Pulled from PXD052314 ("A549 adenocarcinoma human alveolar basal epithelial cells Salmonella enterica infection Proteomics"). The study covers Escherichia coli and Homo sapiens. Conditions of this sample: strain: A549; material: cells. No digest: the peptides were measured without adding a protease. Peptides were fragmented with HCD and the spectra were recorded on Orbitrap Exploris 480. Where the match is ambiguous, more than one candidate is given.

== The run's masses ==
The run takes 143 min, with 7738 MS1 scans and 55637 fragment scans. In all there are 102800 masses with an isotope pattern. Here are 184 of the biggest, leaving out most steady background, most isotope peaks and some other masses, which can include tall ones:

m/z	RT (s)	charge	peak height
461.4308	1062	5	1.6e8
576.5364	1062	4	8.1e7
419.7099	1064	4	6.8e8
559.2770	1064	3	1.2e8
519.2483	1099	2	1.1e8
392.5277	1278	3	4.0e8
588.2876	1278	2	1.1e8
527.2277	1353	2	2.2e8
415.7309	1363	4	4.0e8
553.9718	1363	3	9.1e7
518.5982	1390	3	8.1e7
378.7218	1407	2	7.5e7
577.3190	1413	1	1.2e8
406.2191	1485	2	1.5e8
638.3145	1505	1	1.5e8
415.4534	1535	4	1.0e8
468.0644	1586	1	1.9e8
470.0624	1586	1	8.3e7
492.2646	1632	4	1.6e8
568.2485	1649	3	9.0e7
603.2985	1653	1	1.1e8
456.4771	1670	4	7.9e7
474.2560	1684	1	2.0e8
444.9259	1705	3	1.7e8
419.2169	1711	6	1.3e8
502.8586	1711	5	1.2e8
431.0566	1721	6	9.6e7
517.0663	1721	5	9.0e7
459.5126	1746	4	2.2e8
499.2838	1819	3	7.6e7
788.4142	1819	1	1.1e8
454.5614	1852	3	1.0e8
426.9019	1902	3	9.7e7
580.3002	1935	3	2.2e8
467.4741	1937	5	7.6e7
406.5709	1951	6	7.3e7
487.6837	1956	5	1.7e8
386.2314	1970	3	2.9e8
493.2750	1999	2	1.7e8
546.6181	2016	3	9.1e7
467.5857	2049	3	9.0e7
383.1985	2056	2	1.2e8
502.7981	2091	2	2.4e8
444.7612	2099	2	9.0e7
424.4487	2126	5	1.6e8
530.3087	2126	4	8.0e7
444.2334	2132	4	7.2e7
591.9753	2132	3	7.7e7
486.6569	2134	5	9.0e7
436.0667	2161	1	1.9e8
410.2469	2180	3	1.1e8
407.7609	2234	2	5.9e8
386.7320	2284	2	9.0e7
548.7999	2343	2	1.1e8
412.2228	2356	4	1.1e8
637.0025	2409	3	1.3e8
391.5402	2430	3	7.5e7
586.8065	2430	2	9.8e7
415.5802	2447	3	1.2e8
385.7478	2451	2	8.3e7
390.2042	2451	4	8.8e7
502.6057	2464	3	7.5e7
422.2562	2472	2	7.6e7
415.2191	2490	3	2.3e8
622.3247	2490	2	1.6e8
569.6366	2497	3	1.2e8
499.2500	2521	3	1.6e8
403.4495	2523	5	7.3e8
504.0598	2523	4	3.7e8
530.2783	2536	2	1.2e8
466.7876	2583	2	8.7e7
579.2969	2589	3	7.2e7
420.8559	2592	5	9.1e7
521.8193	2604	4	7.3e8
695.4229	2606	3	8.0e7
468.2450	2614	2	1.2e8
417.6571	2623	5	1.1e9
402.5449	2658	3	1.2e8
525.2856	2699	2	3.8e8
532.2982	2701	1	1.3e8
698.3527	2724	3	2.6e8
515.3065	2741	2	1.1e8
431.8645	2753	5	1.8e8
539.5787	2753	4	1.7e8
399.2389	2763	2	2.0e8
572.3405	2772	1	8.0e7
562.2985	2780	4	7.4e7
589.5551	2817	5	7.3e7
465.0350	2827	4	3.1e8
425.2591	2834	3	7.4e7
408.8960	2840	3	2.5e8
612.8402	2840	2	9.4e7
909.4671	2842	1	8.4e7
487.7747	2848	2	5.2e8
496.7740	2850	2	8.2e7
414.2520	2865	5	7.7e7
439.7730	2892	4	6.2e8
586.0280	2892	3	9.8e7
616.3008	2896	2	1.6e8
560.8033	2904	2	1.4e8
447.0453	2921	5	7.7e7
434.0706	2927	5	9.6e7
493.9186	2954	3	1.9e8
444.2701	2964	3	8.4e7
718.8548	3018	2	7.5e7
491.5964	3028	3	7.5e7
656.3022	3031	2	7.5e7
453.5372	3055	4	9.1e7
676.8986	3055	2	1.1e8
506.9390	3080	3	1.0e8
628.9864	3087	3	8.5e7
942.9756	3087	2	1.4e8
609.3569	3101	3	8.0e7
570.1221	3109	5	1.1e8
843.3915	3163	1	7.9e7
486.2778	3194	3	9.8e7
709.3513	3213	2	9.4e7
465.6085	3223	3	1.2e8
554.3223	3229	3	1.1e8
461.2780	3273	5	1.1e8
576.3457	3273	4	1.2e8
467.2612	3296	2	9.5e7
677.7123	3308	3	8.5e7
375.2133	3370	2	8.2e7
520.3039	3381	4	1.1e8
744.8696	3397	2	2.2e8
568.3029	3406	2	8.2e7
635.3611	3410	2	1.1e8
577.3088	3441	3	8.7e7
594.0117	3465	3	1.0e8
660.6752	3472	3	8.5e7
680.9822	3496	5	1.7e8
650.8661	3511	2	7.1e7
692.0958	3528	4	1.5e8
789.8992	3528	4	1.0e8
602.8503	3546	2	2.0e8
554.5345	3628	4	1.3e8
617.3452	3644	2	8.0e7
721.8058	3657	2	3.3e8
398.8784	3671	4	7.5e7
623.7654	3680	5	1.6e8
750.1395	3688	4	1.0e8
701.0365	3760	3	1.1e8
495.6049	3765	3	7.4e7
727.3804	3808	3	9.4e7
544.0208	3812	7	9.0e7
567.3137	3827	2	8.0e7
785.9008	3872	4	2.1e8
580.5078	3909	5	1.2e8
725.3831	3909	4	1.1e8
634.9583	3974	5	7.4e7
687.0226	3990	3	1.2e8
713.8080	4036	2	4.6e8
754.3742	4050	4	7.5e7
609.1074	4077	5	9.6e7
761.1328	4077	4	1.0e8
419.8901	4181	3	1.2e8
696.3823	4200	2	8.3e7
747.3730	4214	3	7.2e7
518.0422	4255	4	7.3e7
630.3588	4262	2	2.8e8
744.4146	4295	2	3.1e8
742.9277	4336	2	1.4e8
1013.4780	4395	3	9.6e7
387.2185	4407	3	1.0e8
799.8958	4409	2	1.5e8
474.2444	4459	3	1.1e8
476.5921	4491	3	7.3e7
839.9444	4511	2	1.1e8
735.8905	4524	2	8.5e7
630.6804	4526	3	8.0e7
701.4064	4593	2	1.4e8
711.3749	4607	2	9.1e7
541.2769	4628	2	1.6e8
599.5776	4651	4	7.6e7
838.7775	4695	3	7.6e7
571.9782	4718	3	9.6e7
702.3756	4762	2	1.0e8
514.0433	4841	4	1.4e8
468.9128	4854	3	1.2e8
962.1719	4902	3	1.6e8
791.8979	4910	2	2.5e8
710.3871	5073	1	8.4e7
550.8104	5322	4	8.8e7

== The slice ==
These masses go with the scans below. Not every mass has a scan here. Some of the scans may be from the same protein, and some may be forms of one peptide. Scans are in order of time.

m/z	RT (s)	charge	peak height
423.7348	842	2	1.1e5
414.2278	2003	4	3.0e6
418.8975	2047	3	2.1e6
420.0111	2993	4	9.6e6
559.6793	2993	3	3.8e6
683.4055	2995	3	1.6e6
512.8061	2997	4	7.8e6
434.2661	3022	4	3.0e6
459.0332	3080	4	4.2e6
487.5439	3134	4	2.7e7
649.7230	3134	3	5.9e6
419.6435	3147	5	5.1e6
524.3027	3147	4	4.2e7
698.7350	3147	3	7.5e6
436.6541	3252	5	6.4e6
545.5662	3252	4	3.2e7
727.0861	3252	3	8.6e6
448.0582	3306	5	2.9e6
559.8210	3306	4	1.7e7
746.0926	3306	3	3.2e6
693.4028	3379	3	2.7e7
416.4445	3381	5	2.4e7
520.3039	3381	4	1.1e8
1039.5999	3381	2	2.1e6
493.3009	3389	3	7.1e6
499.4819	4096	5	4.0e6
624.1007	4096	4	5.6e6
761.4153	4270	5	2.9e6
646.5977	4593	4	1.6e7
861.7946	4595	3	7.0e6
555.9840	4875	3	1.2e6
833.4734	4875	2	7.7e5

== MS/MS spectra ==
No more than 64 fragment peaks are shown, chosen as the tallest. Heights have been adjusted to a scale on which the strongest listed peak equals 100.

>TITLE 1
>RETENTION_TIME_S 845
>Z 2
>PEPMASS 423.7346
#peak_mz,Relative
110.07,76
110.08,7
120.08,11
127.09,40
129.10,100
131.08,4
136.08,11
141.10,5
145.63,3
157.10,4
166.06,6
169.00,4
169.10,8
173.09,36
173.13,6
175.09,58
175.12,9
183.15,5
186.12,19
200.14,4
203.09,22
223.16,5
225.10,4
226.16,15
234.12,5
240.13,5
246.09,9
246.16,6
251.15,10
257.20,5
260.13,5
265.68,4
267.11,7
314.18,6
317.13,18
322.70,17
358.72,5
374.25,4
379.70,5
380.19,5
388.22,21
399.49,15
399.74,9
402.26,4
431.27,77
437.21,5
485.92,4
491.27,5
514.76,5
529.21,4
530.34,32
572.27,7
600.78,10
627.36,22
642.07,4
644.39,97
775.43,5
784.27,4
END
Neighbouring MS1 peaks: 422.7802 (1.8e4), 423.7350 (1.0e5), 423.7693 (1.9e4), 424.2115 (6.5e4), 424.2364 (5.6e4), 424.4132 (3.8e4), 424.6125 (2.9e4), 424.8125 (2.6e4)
Peaks accounted for:
175.12 y1 +R
246.16 y2 +A
374.25 y3 +K
431.27 y4 +G
530.34 y5 +V
265.68 y5^2+
644.39 y6 +N
322.70 y6^2+
775.43 y7 +M
388.22 y7^2+
203.09 b2 +AM
317.13 b3 +N
627.36 y6-17
314.18 y6-17^2+
379.70 y7-17^2+
175.09 a2
129.10 int. VG-28
157.10 int. VG
186.12 int. GK
246.09 int. MN
Plausible peptides:
- AMNVGKAR, very strong

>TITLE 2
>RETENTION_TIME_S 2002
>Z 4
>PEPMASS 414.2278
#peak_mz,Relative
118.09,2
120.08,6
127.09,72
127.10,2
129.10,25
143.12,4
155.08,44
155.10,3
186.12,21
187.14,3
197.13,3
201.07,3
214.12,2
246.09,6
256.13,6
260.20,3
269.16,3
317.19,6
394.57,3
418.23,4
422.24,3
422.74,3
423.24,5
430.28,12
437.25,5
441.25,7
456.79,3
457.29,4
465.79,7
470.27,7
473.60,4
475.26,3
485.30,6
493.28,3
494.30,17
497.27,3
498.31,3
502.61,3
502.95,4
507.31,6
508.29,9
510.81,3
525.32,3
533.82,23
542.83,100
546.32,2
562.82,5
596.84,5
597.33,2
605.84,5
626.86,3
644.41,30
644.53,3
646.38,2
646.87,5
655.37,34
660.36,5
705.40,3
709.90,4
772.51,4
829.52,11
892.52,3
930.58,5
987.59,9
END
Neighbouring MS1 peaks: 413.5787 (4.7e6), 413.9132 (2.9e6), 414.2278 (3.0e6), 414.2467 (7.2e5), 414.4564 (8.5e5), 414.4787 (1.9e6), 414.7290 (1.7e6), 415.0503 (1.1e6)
Peaks accounted for:
118.09 y1 +V
418.23 y4 +KGD
546.32 y5 +K
562.82 y10^2+
626.86 y11^2+ +K
655.37 y12^2+ +G
437.25 y12^3+
470.27 y13^3+ +V
508.29 y14^3+ +N
246.09 b2 +MN
646.87 y12-17^2+
120.08 immonium F
Plausible peptides:
- MNVGKARGFFKKGDV, strong
Another precursor seems to contribute: GPPGTGKTLLARA [z=3] - b2 155.08, y3 317.19, y4 430.28, y6 644.41, y7 772.51, y8 829.52, y9 930.58

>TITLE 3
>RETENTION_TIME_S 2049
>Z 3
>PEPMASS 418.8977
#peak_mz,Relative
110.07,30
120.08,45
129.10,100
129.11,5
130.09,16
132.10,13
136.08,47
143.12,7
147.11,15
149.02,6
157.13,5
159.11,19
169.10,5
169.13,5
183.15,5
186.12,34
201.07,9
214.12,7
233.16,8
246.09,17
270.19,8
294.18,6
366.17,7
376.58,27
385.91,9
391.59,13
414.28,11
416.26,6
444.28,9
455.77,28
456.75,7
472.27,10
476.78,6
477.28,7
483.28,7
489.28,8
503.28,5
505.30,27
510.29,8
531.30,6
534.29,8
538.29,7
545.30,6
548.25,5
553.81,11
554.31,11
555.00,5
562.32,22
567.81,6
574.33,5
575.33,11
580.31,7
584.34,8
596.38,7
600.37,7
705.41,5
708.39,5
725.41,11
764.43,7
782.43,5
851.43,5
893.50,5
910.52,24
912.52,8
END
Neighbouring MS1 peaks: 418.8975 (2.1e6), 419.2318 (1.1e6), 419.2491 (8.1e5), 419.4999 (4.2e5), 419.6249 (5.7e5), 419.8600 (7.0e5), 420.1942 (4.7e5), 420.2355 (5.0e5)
Compared with scan 2, the neutral mass is about 399.21 Da lighter. Recurring here: scan 2's b2. Shifted by that mass, divided by the ion's charge: that scan's y5 to 147.11 (y1 here), y12^2+ to 455.77 (y8^2+ here).
Peaks accounted for:
147.11 y1 +K
294.18 y2 +F
725.41 y6
910.52 y8 +GK
455.77 y8^2+
505.30 y9^2+ +V
562.32 y10^2+ +N
246.09 b2 +MN
129.10 y1-18
130.09 y1-17
893.50 y8-17
553.81 y10-17^2+
120.08 immonium F
129.11 immonium R
554.31 y10-17^2+ 13C
Plausible peptides:
- MNVGKARGFFK, very strong

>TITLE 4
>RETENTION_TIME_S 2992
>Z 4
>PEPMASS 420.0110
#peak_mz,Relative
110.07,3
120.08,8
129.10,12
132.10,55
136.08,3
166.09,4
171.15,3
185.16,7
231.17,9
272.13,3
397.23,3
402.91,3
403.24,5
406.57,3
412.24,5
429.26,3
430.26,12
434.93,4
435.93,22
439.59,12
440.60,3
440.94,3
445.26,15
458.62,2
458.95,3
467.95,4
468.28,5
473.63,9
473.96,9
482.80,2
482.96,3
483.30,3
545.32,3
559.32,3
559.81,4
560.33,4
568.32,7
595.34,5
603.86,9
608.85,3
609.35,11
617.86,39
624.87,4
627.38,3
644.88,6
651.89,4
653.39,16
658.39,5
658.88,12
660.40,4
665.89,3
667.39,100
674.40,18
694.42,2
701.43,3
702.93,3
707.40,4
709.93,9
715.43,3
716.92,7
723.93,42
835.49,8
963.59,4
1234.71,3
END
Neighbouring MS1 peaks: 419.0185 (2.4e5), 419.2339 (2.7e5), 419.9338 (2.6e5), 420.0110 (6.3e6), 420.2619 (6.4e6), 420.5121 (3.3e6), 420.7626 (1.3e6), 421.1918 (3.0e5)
Peaks accounted for:
132.10 y1 +L
231.17 y2 +V
560.33 b5
707.40 b6 +F
835.49 b7 +K
963.59 b8 +K
568.32 b10^2+ +GD
1234.71 b11 +V
617.86 b11^2+
412.24 b11^3+
667.39 b12^2+ +V
445.26 b12^3+
723.93 b13^2+ +I
482.96 b13^3+
559.32 b10-18^2+
559.81 b10-17^2+
608.85 b11-18^2+
609.35 b11-17^2+
658.39 b12-18^2+
658.88 b12-17^2+
272.13 int. GDV
120.08 immonium F
483.30 b13^3+ 13C
Plausible peptides:
- KARGFFKKGDVVIVL, very strong

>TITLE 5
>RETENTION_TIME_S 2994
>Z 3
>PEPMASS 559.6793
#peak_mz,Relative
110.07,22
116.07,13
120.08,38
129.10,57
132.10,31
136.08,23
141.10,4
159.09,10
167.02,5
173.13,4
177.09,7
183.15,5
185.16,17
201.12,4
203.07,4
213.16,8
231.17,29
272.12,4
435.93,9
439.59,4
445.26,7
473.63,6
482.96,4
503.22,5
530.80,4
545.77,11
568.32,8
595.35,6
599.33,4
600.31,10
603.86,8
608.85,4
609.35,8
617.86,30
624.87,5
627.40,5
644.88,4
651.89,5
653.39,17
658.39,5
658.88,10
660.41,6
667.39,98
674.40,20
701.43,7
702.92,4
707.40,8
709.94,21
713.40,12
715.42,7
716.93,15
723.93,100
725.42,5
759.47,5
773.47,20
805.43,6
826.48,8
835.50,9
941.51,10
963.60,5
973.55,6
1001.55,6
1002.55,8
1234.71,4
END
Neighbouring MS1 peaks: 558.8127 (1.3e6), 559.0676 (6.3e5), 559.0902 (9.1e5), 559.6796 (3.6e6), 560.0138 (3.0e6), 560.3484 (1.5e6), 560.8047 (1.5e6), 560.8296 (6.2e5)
Same neutral mass as scan 4, in a different charge state and at about the same time. Shared peaks include that scan's b8, b10^2+, b11, b11^2+, b12^2+, b13^2+, y1 and y2.
Peaks accounted for:
132.10 y1 +L
231.17 y2 +V
707.40 b6
835.50 b7 +K
963.60 b8 +K
568.32 b10^2+ +GD
1234.71 b11 +V
617.86 b11^2+
667.39 b12^2+ +V
723.93 b13^2+ +I
773.47 b14^2+ +V
213.16 y2-18
608.85 b11-18^2+
609.35 b11-17^2+
658.39 b12-18^2+
658.88 b12-17^2+
715.42 b13-17^2+
272.12 int. GDV
120.08 immonium F
Plausible peptides:
- KARGFFKKGDVVIVL, very strong

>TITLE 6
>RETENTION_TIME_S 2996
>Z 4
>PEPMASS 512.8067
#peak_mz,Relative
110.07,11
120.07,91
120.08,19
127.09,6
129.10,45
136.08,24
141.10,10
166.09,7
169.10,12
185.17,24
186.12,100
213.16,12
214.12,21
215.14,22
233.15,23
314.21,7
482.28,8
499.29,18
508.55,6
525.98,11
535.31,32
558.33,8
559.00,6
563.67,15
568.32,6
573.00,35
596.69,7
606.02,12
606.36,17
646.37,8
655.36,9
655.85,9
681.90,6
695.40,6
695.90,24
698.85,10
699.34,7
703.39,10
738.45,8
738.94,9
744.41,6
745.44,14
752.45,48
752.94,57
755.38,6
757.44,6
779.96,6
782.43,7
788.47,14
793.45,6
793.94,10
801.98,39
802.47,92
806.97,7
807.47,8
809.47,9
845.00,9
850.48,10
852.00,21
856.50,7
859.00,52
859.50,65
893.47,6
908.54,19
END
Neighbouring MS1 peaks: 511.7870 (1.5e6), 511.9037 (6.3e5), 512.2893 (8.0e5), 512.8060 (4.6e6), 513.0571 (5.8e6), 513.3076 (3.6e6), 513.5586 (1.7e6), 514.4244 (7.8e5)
Peaks accounted for:
120.07 y1 +T
233.15 y2 +L
214.12 b2 +NV
703.39 b13^2+
802.47 b15^2+ +VV
535.31 b15^3+
859.00 b16^2+ +I
573.00 b16^3+
908.54 b17^2+ +V
606.02 b17^3+
215.14 y2-18
314.21 y3-18
744.41 b14-17^2+
793.45 b15-18^2+
793.94 b15-17^2+
850.48 b16-17^2+
186.12 a2
508.55 prec-17^4+
185.17 int. VI-28
213.16 int. VI
120.08 immonium F
859.50 b16^2+ 13C
Plausible peptides:
- NVGKARGFFKKGDVVIVLT, strong

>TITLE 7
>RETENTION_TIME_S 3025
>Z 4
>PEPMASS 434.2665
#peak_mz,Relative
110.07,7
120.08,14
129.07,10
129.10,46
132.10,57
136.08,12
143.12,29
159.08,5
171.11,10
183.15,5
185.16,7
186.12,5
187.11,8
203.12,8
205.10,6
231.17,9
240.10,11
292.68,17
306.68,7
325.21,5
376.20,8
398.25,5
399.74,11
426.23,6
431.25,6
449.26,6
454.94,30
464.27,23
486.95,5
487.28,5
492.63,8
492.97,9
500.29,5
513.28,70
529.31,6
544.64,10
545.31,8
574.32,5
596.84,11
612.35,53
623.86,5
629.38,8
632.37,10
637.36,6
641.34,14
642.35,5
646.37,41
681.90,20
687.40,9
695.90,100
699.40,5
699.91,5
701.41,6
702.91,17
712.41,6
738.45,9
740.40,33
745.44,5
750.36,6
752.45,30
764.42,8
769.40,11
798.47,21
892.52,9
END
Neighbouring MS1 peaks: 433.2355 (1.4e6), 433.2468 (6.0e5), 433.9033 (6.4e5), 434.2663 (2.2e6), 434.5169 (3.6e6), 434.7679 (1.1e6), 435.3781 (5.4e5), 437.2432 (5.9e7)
Against scan 5, this peptide measures about 57.02 Da heavier. Recurring here: scan 5's y1 and y2. Moved by the same mass, divided by the ion's charge: that scan's b6 to 764.42 (b7 here), b7 to 892.52 (b8 here), b10^2+ to 596.84 (b11^2+ here), b11^2+ to 646.37 (b12^2+ here), b12^2+ to 695.90 (b13^2+ here).
Peaks accounted for:
132.10 y1 +L
231.17 y2 +V
186.12 b2 +GK
764.42 b7
892.52 b8 +K
596.84 b11^2+ +KGD
646.37 b12^2+ +V
431.25 b12^3+
695.90 b13^2+ +V
464.27 b13^3+
752.45 b14^2+ +I
120.08 b3-18^2+
637.36 b12-18^2+
Plausible peptides:
- GKARGFFKKGDVVIVL, very strong

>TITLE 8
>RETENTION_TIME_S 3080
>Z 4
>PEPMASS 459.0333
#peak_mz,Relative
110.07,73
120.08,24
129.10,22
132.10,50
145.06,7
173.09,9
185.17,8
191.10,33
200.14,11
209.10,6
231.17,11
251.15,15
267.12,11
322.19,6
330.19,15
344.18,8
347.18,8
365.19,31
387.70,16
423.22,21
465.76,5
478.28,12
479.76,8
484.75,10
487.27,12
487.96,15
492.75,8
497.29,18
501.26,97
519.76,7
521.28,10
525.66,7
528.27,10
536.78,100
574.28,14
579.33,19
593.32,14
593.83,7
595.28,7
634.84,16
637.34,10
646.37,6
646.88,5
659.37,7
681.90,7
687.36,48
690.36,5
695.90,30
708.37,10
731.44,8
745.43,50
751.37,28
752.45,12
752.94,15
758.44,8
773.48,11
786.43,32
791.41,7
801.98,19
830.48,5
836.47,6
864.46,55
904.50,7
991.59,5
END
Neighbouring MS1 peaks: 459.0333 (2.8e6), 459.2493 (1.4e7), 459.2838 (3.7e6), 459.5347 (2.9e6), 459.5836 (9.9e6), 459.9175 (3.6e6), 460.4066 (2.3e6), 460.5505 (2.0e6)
Relative to scan 7, this peptide measures about 99.07 Da heavier. The peaks in common include scan 7's y1 and y2. Moved by the same mass, divided by the ion's charge: scan 7's b8 to 991.59 (b9 here), b11^2+ to 646.37 (b12^2+ here), b12^2+ to 695.90 (b13^2+ here), b13^2+ to 745.43 (b14^2+ here), b13^3+ to 497.29 (b14^3+ here).
Peaks accounted for:
132.10 y1 +L
231.17 y2 +V
991.59 b9
646.37 b12^2+ +KGD
695.90 b13^2+ +V
745.43 b14^2+ +V
497.29 b14^3+
801.98 b15^2+ +I
129.10 a2
120.08 immonium F
Plausible peptides:
- VGKARGFFKKGDVVIVL, strong

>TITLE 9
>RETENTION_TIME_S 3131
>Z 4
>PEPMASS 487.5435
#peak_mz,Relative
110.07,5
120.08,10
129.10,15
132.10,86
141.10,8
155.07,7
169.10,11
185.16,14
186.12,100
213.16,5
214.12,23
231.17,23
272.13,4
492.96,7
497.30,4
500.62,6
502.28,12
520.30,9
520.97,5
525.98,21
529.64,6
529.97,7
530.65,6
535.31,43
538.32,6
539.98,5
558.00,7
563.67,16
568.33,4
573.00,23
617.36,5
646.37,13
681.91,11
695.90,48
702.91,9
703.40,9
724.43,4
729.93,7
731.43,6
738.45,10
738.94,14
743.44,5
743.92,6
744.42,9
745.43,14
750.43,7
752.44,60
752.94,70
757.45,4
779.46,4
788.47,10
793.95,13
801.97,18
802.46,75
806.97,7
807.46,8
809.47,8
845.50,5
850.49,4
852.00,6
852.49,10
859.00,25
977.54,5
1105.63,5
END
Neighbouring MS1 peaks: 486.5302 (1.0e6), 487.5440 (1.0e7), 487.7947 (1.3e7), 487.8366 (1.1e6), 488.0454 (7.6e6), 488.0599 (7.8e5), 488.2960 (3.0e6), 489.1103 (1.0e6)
Against scan 6, the neutral mass is about 101.05 Da lighter. The peaks in common include scan 6's b2, b15^2+, b15^3+, b16^2+ and b16^3+. Shifted by that mass: that scan's y2 to 132.10 (y1 here).
Peaks accounted for:
132.10 y1 +L
231.17 y2 +V
214.12 b2 +NV
977.54 b9
1105.63 b10 +K
617.36 b11^2+ +K
502.28 b14^3+ +GDV
802.46 b15^2+ +V
535.31 b15^3+
859.00 b16^2+ +I
573.00 b16^3+
213.16 y2-18
743.92 b14-18^2+
744.42 b14-17^2+
793.95 b15-17^2+
850.49 b16-17^2+
186.12 a2
272.13 int. GDV
120.08 immonium F
Plausible peptides:
- NVGKARGFFKKGDVVIVL, very strong

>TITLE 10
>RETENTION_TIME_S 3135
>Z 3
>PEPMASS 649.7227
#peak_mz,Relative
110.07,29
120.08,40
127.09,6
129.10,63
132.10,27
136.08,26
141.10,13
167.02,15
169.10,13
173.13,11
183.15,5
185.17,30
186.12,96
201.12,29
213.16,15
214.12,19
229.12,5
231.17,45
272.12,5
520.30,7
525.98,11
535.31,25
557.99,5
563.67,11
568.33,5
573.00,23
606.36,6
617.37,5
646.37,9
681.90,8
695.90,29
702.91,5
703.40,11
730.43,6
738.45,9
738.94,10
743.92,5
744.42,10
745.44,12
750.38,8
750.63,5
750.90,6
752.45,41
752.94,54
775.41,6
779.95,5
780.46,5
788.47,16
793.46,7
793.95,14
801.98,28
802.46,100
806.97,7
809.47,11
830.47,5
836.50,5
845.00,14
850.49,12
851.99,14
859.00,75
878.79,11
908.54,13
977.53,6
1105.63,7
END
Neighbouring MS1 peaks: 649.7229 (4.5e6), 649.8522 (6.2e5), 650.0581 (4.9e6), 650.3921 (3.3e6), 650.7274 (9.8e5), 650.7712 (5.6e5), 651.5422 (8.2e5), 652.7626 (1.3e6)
Same neutral mass as scan 9, in a different charge state and at about the same time. Recurring here: scan 9's b2, b9, b10, b11^2+, b15^2+, b16^2+, y1 and y2.
Peaks accounted for:
132.10 y1 +L
231.17 y2 +V
214.12 b2 +NV
830.47 b8
977.53 b9 +F
1105.63 b10 +K
617.37 b11^2+ +K
703.40 b13^2+ +GD
752.94 b14^2+ +V
802.46 b15^2+ +V
859.00 b16^2+ +I
908.54 b17^2+ +V
213.16 y2-18
743.92 b14-18^2+
744.42 b14-17^2+
793.46 b15-18^2+
793.95 b15-17^2+
850.49 b16-17^2+
186.12 a2
272.12 int. GDV
120.08 immonium F
Plausible peptides:
- NVGKARGFFKKGDVVIVL, very strong

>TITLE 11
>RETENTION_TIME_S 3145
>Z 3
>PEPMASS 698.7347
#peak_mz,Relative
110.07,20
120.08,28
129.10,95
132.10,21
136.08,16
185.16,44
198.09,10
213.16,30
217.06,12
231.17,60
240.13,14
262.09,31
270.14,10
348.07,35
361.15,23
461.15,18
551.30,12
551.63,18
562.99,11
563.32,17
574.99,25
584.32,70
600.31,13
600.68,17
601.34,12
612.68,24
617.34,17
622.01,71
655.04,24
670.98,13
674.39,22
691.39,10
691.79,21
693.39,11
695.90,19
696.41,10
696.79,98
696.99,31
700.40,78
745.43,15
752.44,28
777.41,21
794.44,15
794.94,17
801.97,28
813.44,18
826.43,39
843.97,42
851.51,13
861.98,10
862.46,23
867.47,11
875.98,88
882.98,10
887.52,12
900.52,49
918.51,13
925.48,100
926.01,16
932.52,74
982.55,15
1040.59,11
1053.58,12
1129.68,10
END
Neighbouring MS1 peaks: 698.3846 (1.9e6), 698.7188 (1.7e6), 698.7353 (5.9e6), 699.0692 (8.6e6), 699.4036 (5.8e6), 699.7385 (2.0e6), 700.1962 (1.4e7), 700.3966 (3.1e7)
Compared with scan 10, the neutral mass is about 147.04 Da heavier. The peaks in common include that scan's y1 and y2. Shifted by that mass, divided by the ion's charge: that scan's b2 to 361.15 (b3 here), b15^2+ to 875.98 (b16^2+ here), b16^2+ to 932.52 (b17^2+ here).
Peaks accounted for:
132.10 y1 +L
231.17 y2 +V
262.09 b2 +M[Oxidation]N
361.15 b3 +V
826.43 b15^2+
875.98 b16^2+ +V
932.52 b17^2+ +I
213.16 y2-18
198.09 b2-64
120.08 immonium F
Plausible peptides:
- M[Oxidation]NVGKARGFFKKGDVVIVL, strong

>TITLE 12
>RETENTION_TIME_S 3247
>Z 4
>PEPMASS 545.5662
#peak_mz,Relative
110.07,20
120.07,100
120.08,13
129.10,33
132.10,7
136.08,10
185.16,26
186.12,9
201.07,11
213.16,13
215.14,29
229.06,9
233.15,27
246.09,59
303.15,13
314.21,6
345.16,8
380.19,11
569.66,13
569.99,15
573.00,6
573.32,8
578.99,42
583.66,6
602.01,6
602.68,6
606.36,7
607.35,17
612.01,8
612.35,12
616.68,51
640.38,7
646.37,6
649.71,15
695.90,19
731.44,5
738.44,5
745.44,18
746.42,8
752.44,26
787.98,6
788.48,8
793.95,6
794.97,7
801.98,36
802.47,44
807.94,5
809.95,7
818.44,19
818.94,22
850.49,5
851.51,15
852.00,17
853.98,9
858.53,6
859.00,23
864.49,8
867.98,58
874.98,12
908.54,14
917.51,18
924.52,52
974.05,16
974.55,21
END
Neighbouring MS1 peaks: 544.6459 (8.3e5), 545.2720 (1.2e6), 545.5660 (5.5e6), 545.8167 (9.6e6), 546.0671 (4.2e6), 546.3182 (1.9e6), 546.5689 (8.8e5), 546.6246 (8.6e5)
Relative to scan 6, the neutral mass is about 131.04 Da heavier. Shared peaks include scan 6's y1 and y2. Shifted by that mass, divided by the ion's charge: scan 6's b2 to 345.16 (b3 here), b15^2+ to 867.98 (b16^2+ here), b15^3+ to 578.99 (b16^3+ here), b16^2+ to 924.52 (b17^2+ here), b16^3+ to 616.68 (b17^3+ here).
Peaks accounted for:
120.07 y1 +T
233.15 y2 +L
246.09 b2 +MN
345.16 b3 +V
818.44 b15^2+
867.98 b16^2+ +V
578.99 b16^3+
924.52 b17^2+ +I
616.68 b17^3+
974.05 b18^2+ +V
649.71 b18^3+
215.14 y2-18
314.21 y3-18
229.06 b2-17
185.16 int. VI-28
186.12 int. GK
213.16 int. VI
120.08 immonium F
818.94 b15^2+ 13C
974.55 b18^2+ 13C
Plausible peptides:
- MNVGKARGFFKKGDVVIVLT, strong

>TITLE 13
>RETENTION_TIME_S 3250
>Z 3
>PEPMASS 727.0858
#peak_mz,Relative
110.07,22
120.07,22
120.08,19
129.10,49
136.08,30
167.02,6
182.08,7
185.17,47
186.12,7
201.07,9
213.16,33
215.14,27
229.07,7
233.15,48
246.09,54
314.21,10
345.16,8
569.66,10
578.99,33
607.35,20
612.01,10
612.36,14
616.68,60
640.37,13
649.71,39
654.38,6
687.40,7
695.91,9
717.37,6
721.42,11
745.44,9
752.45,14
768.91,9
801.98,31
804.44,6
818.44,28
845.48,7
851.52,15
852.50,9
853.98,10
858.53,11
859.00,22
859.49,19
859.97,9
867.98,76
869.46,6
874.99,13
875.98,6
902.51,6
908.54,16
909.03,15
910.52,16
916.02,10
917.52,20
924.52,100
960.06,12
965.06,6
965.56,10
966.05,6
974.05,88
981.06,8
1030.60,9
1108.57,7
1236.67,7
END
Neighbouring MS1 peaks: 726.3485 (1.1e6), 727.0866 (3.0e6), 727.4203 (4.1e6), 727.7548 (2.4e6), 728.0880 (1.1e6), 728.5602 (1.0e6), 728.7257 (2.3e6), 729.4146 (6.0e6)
The same neutral mass as scan 12, in a different charge state and at about the same time. Recurring here: that scan's b2, b3, b15^2+, b16^2+, b17^2+, b18^2+, y1 and y2.
Peaks accounted for:
120.07 y1 +T
233.15 y2 +L
246.09 b2 +MN
345.16 b3 +V
1108.57 b10
1236.67 b11 +K
768.91 b14^2+ +KGD
818.44 b15^2+ +V
867.98 b16^2+ +V
924.52 b17^2+ +I
974.05 b18^2+ +V
1030.60 b19^2+ +L
215.14 y2-18
314.21 y3-18
229.07 b2-17
916.02 b17-17^2+
965.06 b18-18^2+
721.42 prec-17^3+
185.17 int. VI-28
186.12 int. GK
213.16 int. VI
120.08 immonium F
965.56 b18-18^2+ 13C
Plausible peptides:
- MNVGKARGFFKKGDVVIVLT, very strong

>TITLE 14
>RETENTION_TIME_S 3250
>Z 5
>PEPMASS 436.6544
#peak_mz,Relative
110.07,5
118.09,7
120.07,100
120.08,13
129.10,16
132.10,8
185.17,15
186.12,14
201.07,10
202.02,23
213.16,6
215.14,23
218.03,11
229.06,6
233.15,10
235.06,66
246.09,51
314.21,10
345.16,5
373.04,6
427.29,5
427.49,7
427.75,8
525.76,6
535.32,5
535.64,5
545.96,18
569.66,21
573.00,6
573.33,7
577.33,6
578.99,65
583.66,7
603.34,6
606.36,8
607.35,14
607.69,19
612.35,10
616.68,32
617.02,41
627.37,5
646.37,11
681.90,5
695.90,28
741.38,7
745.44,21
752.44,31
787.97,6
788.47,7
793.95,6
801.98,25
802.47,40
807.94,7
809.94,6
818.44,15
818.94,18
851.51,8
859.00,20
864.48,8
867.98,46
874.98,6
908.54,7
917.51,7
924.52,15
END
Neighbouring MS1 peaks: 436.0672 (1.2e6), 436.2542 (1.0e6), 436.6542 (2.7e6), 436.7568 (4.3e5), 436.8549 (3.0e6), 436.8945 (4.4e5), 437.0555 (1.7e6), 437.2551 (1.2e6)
The same neutral mass as scan 13, in a different charge state and at about the same time. Shared peaks include that scan's b2, b3, b15^2+, b16^2+, b17^2+, y1 and y2.
Peaks accounted for:
120.07 y1 +T
233.15 y2 +L
246.09 b2 +MN
345.16 b3 +V
818.44 b15^2+
545.96 b15^3+
867.98 b16^2+ +V
578.99 b16^3+
924.52 b17^2+ +I
616.68 b17^3+
215.14 y2-18
314.21 y3-18
427.29 y4-18
229.06 b2-17
120.08 immonium F
617.02 b17^3+ 13C
818.94 b15^2+ 13C
Plausible peptides:
- MNVGKARGFFKKGDVVIVLT, strong

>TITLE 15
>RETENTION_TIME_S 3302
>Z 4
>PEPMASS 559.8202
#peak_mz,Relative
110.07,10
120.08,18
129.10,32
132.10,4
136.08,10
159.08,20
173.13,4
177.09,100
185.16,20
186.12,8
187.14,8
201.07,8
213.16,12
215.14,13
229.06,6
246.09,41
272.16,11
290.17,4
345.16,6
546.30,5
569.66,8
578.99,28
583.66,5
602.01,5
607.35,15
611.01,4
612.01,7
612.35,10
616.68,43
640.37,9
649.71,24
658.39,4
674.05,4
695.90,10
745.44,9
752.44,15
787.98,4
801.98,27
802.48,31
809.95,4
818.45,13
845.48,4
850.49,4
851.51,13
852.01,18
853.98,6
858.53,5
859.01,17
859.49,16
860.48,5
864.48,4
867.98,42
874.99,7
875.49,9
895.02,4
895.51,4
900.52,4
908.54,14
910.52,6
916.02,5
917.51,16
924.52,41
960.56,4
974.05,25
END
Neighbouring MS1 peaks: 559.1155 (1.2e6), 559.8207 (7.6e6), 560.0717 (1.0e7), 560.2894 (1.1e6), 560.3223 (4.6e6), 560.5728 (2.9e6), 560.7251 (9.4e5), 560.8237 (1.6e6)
Relative to scan 12, the neutral mass is about 57.02 Da heavier. Shared peaks include scan 12's b3, b15^2+, b16^2+, b16^3+, b17^2+, b17^3+, b18^2+ and b18^3+. Moved by the same mass: that scan's y1 to 177.09 (y2 here), y2 to 290.17 (y3 here).
Peaks accounted for:
177.09 y2 +TG
290.17 y3 +L
246.09 b2 +MN
345.16 b3 +V
818.45 b15^2+
867.98 b16^2+ +V
578.99 b16^3+
924.52 b17^2+ +I
616.68 b17^3+
974.05 b18^2+ +V
649.71 b18^3+
159.08 y2-18
272.16 y3-18
229.06 b2-17
916.02 b17-17^2+
185.16 int. VI-28
186.12 int. GK
187.14 int. LT-28
213.16 int. VI
215.14 int. LT
120.08 immonium F
Plausible peptides:
- MNVGKARGFFKKGDVVIVLTG, strong

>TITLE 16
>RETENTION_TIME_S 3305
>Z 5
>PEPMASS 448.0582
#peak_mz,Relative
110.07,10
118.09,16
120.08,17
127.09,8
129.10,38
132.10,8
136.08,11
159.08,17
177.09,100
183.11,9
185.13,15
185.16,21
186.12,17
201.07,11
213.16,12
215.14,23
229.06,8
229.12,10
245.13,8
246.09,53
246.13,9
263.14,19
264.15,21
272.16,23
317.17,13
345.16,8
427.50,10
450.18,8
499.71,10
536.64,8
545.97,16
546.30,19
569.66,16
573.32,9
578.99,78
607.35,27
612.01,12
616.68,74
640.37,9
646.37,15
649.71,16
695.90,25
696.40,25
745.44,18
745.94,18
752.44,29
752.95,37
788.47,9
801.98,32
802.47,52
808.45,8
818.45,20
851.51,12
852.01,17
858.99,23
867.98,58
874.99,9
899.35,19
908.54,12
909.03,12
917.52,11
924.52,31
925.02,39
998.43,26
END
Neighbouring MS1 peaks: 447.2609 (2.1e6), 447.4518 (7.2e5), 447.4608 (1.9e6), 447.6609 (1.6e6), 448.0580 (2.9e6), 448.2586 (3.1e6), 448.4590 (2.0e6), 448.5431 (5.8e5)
The same neutral mass as scan 15, at another charge and at about the same time. The peaks in common include scan 15's b3, b15^2+, b16^2+, b16^3+, b17^2+, b17^3+, b18^3+ and y2.
Peaks accounted for:
177.09 y2 +TG
246.09 b2 +MN
345.16 b3 +V
818.45 b15^2+
545.97 b15^3+
867.98 b16^2+ +V
578.99 b16^3+
924.52 b17^2+ +I
616.68 b17^3+
649.71 b18^3+ +V
159.08 y2-18
272.16 y3-18
229.06 b2-17
120.08 immonium F
546.30 b15^3+ 13C
925.02 b17^2+ 13C
Plausible peptides:
- MNVGKARGFFKKGDVVIVLTG, strong

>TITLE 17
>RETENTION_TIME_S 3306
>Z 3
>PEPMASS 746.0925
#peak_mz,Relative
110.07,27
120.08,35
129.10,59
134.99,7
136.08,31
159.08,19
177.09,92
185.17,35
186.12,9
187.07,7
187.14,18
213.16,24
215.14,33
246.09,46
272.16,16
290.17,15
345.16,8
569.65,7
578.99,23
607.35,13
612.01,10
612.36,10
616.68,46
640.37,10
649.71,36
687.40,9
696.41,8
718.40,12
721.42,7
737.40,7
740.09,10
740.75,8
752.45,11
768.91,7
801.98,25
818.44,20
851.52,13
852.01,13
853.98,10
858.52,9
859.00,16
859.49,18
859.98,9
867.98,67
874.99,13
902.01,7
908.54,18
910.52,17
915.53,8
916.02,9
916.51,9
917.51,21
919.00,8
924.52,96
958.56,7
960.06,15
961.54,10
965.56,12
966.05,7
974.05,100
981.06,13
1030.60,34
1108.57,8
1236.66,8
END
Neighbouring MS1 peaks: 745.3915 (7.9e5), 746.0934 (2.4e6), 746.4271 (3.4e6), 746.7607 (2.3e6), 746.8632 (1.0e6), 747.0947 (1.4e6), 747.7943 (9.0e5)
Same neutral mass as scan 16, at another charge and at about the same time. Shared peaks include that scan's b2, b3, b15^2+, b16^2+, b17^2+ and y2.
Peaks accounted for:
177.09 y2 +TG
290.17 y3 +L
246.09 b2 +MN
345.16 b3 +V
1108.57 b10
1236.66 b11 +K
768.91 b14^2+ +KGD
818.44 b15^2+ +V
867.98 b16^2+ +V
924.52 b17^2+ +I
974.05 b18^2+ +V
1030.60 b19^2+ +L
159.08 y2-18
272.16 y3-18
916.02 b17-17^2+
740.09 prec-18^3+
185.17 int. VI-28
186.12 int. GK
187.14 int. LT-28
213.16 int. VI
215.14 int. LT
120.08 immonium F
Plausible peptides:
- MNVGKARGFFKKGDVVIVLTG, very strong

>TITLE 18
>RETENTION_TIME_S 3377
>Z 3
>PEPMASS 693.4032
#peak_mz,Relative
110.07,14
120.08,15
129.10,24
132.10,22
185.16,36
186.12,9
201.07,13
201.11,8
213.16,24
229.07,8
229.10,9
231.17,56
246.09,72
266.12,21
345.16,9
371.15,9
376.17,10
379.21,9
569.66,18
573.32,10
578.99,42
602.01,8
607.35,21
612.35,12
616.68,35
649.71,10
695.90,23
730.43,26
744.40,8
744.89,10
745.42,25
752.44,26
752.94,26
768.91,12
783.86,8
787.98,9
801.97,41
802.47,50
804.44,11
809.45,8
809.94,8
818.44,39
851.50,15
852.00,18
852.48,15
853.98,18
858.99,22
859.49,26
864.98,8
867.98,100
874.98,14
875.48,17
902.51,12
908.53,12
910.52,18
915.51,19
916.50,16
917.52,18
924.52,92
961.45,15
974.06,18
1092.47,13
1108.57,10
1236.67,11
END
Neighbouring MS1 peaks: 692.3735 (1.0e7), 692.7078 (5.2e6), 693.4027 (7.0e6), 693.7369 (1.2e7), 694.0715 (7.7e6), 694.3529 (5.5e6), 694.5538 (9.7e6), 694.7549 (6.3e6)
Against scan 11, this peptide measures about 15.99 Da lighter. The peaks in common include that scan's y1 and y2. Shifted by that mass, divided by the ion's charge: that scan's b2 to 246.09, b3 to 345.16, b15^2+ to 818.44, b16^2+ to 867.98, b17^2+ to 924.52.
Peaks accounted for:
132.10 y1 +L
231.17 y2 +V
246.09 b2 +MN
345.16 b3 +V
379.21 b7^2+
1108.57 b10 +GFF
1236.67 b11 +K
768.91 b14^2+ +KGD
818.44 b15^2+ +V
867.98 b16^2+ +V
924.52 b17^2+ +I
974.06 b18^2+ +V
213.16 y2-18
229.07 b2-17
809.94 b15-17^2+
915.51 b17-18^2+
120.08 immonium F
Plausible peptides:
- MNVGKARGFFKKGDVVIVL, very strong

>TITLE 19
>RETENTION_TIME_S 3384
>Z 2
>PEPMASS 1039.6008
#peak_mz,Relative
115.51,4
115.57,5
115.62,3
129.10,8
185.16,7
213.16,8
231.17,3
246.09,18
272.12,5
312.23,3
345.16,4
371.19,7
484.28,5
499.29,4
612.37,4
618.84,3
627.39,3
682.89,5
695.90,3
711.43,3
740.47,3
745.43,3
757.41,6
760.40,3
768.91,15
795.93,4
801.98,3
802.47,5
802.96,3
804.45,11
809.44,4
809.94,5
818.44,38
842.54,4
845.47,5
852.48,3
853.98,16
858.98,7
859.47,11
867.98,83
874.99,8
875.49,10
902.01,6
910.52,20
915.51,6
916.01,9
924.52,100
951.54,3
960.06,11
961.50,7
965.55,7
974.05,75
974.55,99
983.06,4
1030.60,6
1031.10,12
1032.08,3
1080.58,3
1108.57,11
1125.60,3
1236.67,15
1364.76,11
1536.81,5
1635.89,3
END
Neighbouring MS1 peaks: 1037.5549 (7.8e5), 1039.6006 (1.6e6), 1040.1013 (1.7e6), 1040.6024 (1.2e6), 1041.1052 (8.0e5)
Same neutral mass as scan 18, at another charge and at about the same time. Shared peaks include scan 18's b10, b11, b14^2+, b15^2+, b16^2+, b17^2+, b18^2+ and y2.
Peaks accounted for:
231.17 y2 +VL
842.54 y8
246.09 b2 +MN
345.16 b3 +V
757.41 b7
961.50 b9 +GF
1108.57 b10 +F
1236.67 b11 +K
618.84 b11^2+
1364.76 b12 +K
682.89 b12^2+
1536.81 b14 +GD
768.91 b14^2+
1635.89 b15 +V
818.44 b15^2+
867.98 b16^2+ +V
924.52 b17^2+ +I
974.05 b18^2+ +V
213.16 y2-18
760.40 b14-17^2+
809.44 b15-18^2+
809.94 b15-17^2+
858.98 b16-18^2+
915.51 b17-18^2+
916.01 b17-17^2+
965.55 b18-17^2+
1080.58 a10
1030.60 prec-18^2+
1031.10 prec-17^2+
272.12 int. GDV
312.23 int. VVI
371.19 int. GDVV
974.55 b18^2+ 13C
Plausible peptides:
- MNVGKARGFFKKGDVVIVL, very strong

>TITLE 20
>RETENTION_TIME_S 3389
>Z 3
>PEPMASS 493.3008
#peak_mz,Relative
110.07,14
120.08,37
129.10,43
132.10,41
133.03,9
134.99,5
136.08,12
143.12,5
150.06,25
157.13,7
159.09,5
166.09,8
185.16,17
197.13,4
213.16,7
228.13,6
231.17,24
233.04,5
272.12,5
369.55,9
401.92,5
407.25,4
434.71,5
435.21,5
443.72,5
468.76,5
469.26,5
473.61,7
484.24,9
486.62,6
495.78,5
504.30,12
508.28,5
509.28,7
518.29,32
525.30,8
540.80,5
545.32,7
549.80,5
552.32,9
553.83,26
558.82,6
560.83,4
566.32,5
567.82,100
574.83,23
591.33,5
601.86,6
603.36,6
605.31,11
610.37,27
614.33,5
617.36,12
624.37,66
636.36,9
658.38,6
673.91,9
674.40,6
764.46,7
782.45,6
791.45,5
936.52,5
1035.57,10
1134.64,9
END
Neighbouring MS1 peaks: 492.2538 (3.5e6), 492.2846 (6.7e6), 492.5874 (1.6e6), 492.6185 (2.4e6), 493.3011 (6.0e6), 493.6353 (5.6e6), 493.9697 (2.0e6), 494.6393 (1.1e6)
Against scan 4, the neutral mass is about 199.13 Da lighter. The peaks in common include scan 4's y1 and y2. Moved by the same mass, divided by the ion's charge: that scan's b7 to 636.36 (b5 here), b8 to 764.46 (b6 here), b10^2+ to 468.76 (b8^2+ here), b11 to 1035.57 (b9 here), b11^2+ to 518.29 (b9^2+ here).
Peaks accounted for:
132.10 y1 +L
231.17 y2 +V
636.36 b5
764.46 b6 +K
468.76 b8^2+ +GD
1035.57 b9 +V
518.29 b9^2+
1134.64 b10 +V
567.82 b10^2+
624.37 b11^2+ +I
673.91 b12^2+ +V
213.16 y2-18
558.82 b10-18^2+
272.12 int. GDV
120.08 immonium F
469.26 b8^2+ 13C
Plausible peptides:
- RGFFKKGDVVIVL, very strong

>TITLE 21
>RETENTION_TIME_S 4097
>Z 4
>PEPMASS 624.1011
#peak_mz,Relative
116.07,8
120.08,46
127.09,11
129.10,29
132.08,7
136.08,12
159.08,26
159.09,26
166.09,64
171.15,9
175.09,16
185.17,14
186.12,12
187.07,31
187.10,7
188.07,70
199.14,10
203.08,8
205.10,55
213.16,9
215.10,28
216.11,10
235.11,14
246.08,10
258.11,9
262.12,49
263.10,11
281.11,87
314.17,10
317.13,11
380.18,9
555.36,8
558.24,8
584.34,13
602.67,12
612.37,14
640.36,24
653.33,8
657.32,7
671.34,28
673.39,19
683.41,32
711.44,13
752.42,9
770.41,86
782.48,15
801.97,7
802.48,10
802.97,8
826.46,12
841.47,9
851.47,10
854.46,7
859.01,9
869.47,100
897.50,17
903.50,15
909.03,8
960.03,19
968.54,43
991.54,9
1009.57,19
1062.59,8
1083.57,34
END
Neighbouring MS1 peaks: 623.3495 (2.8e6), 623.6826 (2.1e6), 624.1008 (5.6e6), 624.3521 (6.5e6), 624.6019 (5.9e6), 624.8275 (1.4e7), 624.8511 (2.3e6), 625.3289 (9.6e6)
Peaks accounted for:
205.10 y1 +W
262.12 y2 +G
203.08 b2 +AM
317.13 b3 +N
903.50 b17^2+
602.67 b17^3+
960.03 b18^2+ +I
640.36 b18^3+
1009.57 b19^2+ +V
673.39 b19^3+
175.09 a2
314.17 int. DVV
120.08 immonium F
159.09 immonium W
Plausible peptides:
- AMNVGKARGFFKKGDVVIVLTGW, strong

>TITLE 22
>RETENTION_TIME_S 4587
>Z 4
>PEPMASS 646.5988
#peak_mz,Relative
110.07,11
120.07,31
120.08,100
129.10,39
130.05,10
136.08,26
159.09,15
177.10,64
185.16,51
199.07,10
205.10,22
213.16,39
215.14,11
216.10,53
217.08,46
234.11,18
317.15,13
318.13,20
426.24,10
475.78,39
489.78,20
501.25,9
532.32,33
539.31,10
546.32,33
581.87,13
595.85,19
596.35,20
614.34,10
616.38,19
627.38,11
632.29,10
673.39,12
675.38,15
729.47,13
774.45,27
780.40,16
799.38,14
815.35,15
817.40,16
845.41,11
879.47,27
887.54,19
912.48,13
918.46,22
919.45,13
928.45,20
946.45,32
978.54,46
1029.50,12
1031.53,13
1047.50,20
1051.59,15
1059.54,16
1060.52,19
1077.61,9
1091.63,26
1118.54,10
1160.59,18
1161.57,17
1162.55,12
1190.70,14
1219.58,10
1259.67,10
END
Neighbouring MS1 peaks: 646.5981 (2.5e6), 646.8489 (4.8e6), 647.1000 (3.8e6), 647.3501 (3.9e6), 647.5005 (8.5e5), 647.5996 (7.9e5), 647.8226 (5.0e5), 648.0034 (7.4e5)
Peaks accounted for:
120.07 y1 +T
234.11 y2 +N
205.10 b2 +GF
780.40 b7
879.47 b8 +V
978.54 b9 +V
489.78 b9^2+
1091.63 b10 +I
546.32 b10^2+
1190.70 b11 +V
595.85 b11^2+
1051.59 b20^2+
216.10 y2-18
217.08 y2-17
317.15 y3-18
318.13 y3-17
632.29 y12-17^2+
177.10 a2
185.16 int. VI-28
213.16 int. VI
215.14 int. LT
120.08 immonium F
159.09 immonium W
596.35 b11^2+ 13C
Plausible peptides:
- GFFKKGDVVIVLTGWRPGSGFTNT, strong

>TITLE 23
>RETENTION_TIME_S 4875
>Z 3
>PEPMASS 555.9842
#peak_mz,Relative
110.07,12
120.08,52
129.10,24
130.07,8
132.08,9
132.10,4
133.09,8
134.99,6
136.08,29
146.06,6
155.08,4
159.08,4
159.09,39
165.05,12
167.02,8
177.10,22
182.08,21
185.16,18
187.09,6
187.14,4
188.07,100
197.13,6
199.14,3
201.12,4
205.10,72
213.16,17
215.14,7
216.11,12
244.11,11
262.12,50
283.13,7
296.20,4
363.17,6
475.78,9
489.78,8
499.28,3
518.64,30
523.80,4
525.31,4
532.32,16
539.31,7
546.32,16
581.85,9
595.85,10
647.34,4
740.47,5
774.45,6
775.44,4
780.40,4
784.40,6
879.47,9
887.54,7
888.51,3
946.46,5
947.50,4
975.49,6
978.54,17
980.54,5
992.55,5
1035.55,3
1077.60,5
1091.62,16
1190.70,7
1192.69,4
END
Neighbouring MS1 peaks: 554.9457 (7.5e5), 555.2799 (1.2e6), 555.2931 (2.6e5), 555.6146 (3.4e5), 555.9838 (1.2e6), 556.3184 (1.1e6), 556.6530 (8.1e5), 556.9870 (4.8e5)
Against scan 21, this peptide measures about 827.44 Da lighter. The peaks in common include scan 21's y2. Moved by the same mass, divided by the ion's charge: scan 21's b17^2+ to 489.78 (b9^2+ here), b18^2+ to 546.32 (b10^2+ here), b19^2+ to 595.85 (b11^2+ here).
Peaks accounted for:
262.12 y2 +GW
363.17 y3 +T
205.10 b2 +GF
780.40 b7
879.47 b8 +V
978.54 b9 +V
489.78 b9^2+
1091.62 b10 +I
546.32 b10^2+
1190.70 b11 +V
595.85 b11^2+
244.11 y2-18
187.09 b2-18
177.10 a2
120.08 immonium F
159.09 immonium W
Plausible peptides:
- GFFKKGDVVIVLTGW, very strong

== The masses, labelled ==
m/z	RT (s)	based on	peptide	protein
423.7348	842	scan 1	AMNVGKAR	PKM
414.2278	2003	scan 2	MNVGKARGFFKKGDV	PKM
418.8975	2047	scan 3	MNVGKARGFFK	PKM
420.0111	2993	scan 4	KARGFFKKGDVVIVL	PKM
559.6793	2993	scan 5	KARGFFKKGDVVIVL	PKM
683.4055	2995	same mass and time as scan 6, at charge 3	NVGKARGFFKKGDVVIVLT	PKM
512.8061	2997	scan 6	NVGKARGFFKKGDVVIVLT	PKM
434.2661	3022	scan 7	GKARGFFKKGDVVIVL	PKM
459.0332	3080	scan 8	VGKARGFFKKGDVVIVL	PKM
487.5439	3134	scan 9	NVGKARGFFKKGDVVIVL	PKM
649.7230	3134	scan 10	NVGKARGFFKKGDVVIVL	PKM
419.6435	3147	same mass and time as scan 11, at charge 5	M[Oxidation]NVGKARGFFKKGDVVIVL	PKM
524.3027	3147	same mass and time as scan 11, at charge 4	M[Oxidation]NVGKARGFFKKGDVVIVL	PKM
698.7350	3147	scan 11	M[Oxidation]NVGKARGFFKKGDVVIVL	PKM
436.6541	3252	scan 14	MNVGKARGFFKKGDVVIVLT	PKM
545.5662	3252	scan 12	MNVGKARGFFKKGDVVIVLT	PKM
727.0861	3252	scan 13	MNVGKARGFFKKGDVVIVLT	PKM
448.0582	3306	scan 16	MNVGKARGFFKKGDVVIVLTG	PKM
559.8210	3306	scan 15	MNVGKARGFFKKGDVVIVLTG	PKM
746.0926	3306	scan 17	MNVGKARGFFKKGDVVIVLTG	PKM
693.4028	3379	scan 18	MNVGKARGFFKKGDVVIVL	PKM
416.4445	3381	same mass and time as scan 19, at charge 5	MNVGKARGFFKKGDVVIVL	PKM
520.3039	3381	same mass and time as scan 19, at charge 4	MNVGKARGFFKKGDVVIVL	PKM
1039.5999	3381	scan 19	MNVGKARGFFKKGDVVIVL	PKM
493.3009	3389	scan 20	RGFFKKGDVVIVL	PKM
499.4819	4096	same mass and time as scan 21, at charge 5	AMNVGKARGFFKKGDVVIVLTGW	PKM
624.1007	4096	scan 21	AMNVGKARGFFKKGDVVIVLTGW	PKM
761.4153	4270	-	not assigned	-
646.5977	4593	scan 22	GFFKKGDVVIVLTGWRPGSGFTNT	PKM
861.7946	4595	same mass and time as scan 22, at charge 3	GFFKKGDVVIVLTGWRPGSGFTNT	PKM
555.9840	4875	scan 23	GFFKKGDVVIVLTGW	PKM
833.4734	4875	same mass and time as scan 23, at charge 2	GFFKKGDVVIVLTGW	PKM

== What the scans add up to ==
- Scans 1, 2, 3, 4, 5, 6, 7, 8, 9, 10, 11, 12, 13, 14, 15, 16, 17, 18, 19, 20, 21, 22 and 23: 15 peptides of Pyruvate kinase PKM (PKM, P14618). These scans cover residues 493-524 of its 531 residues.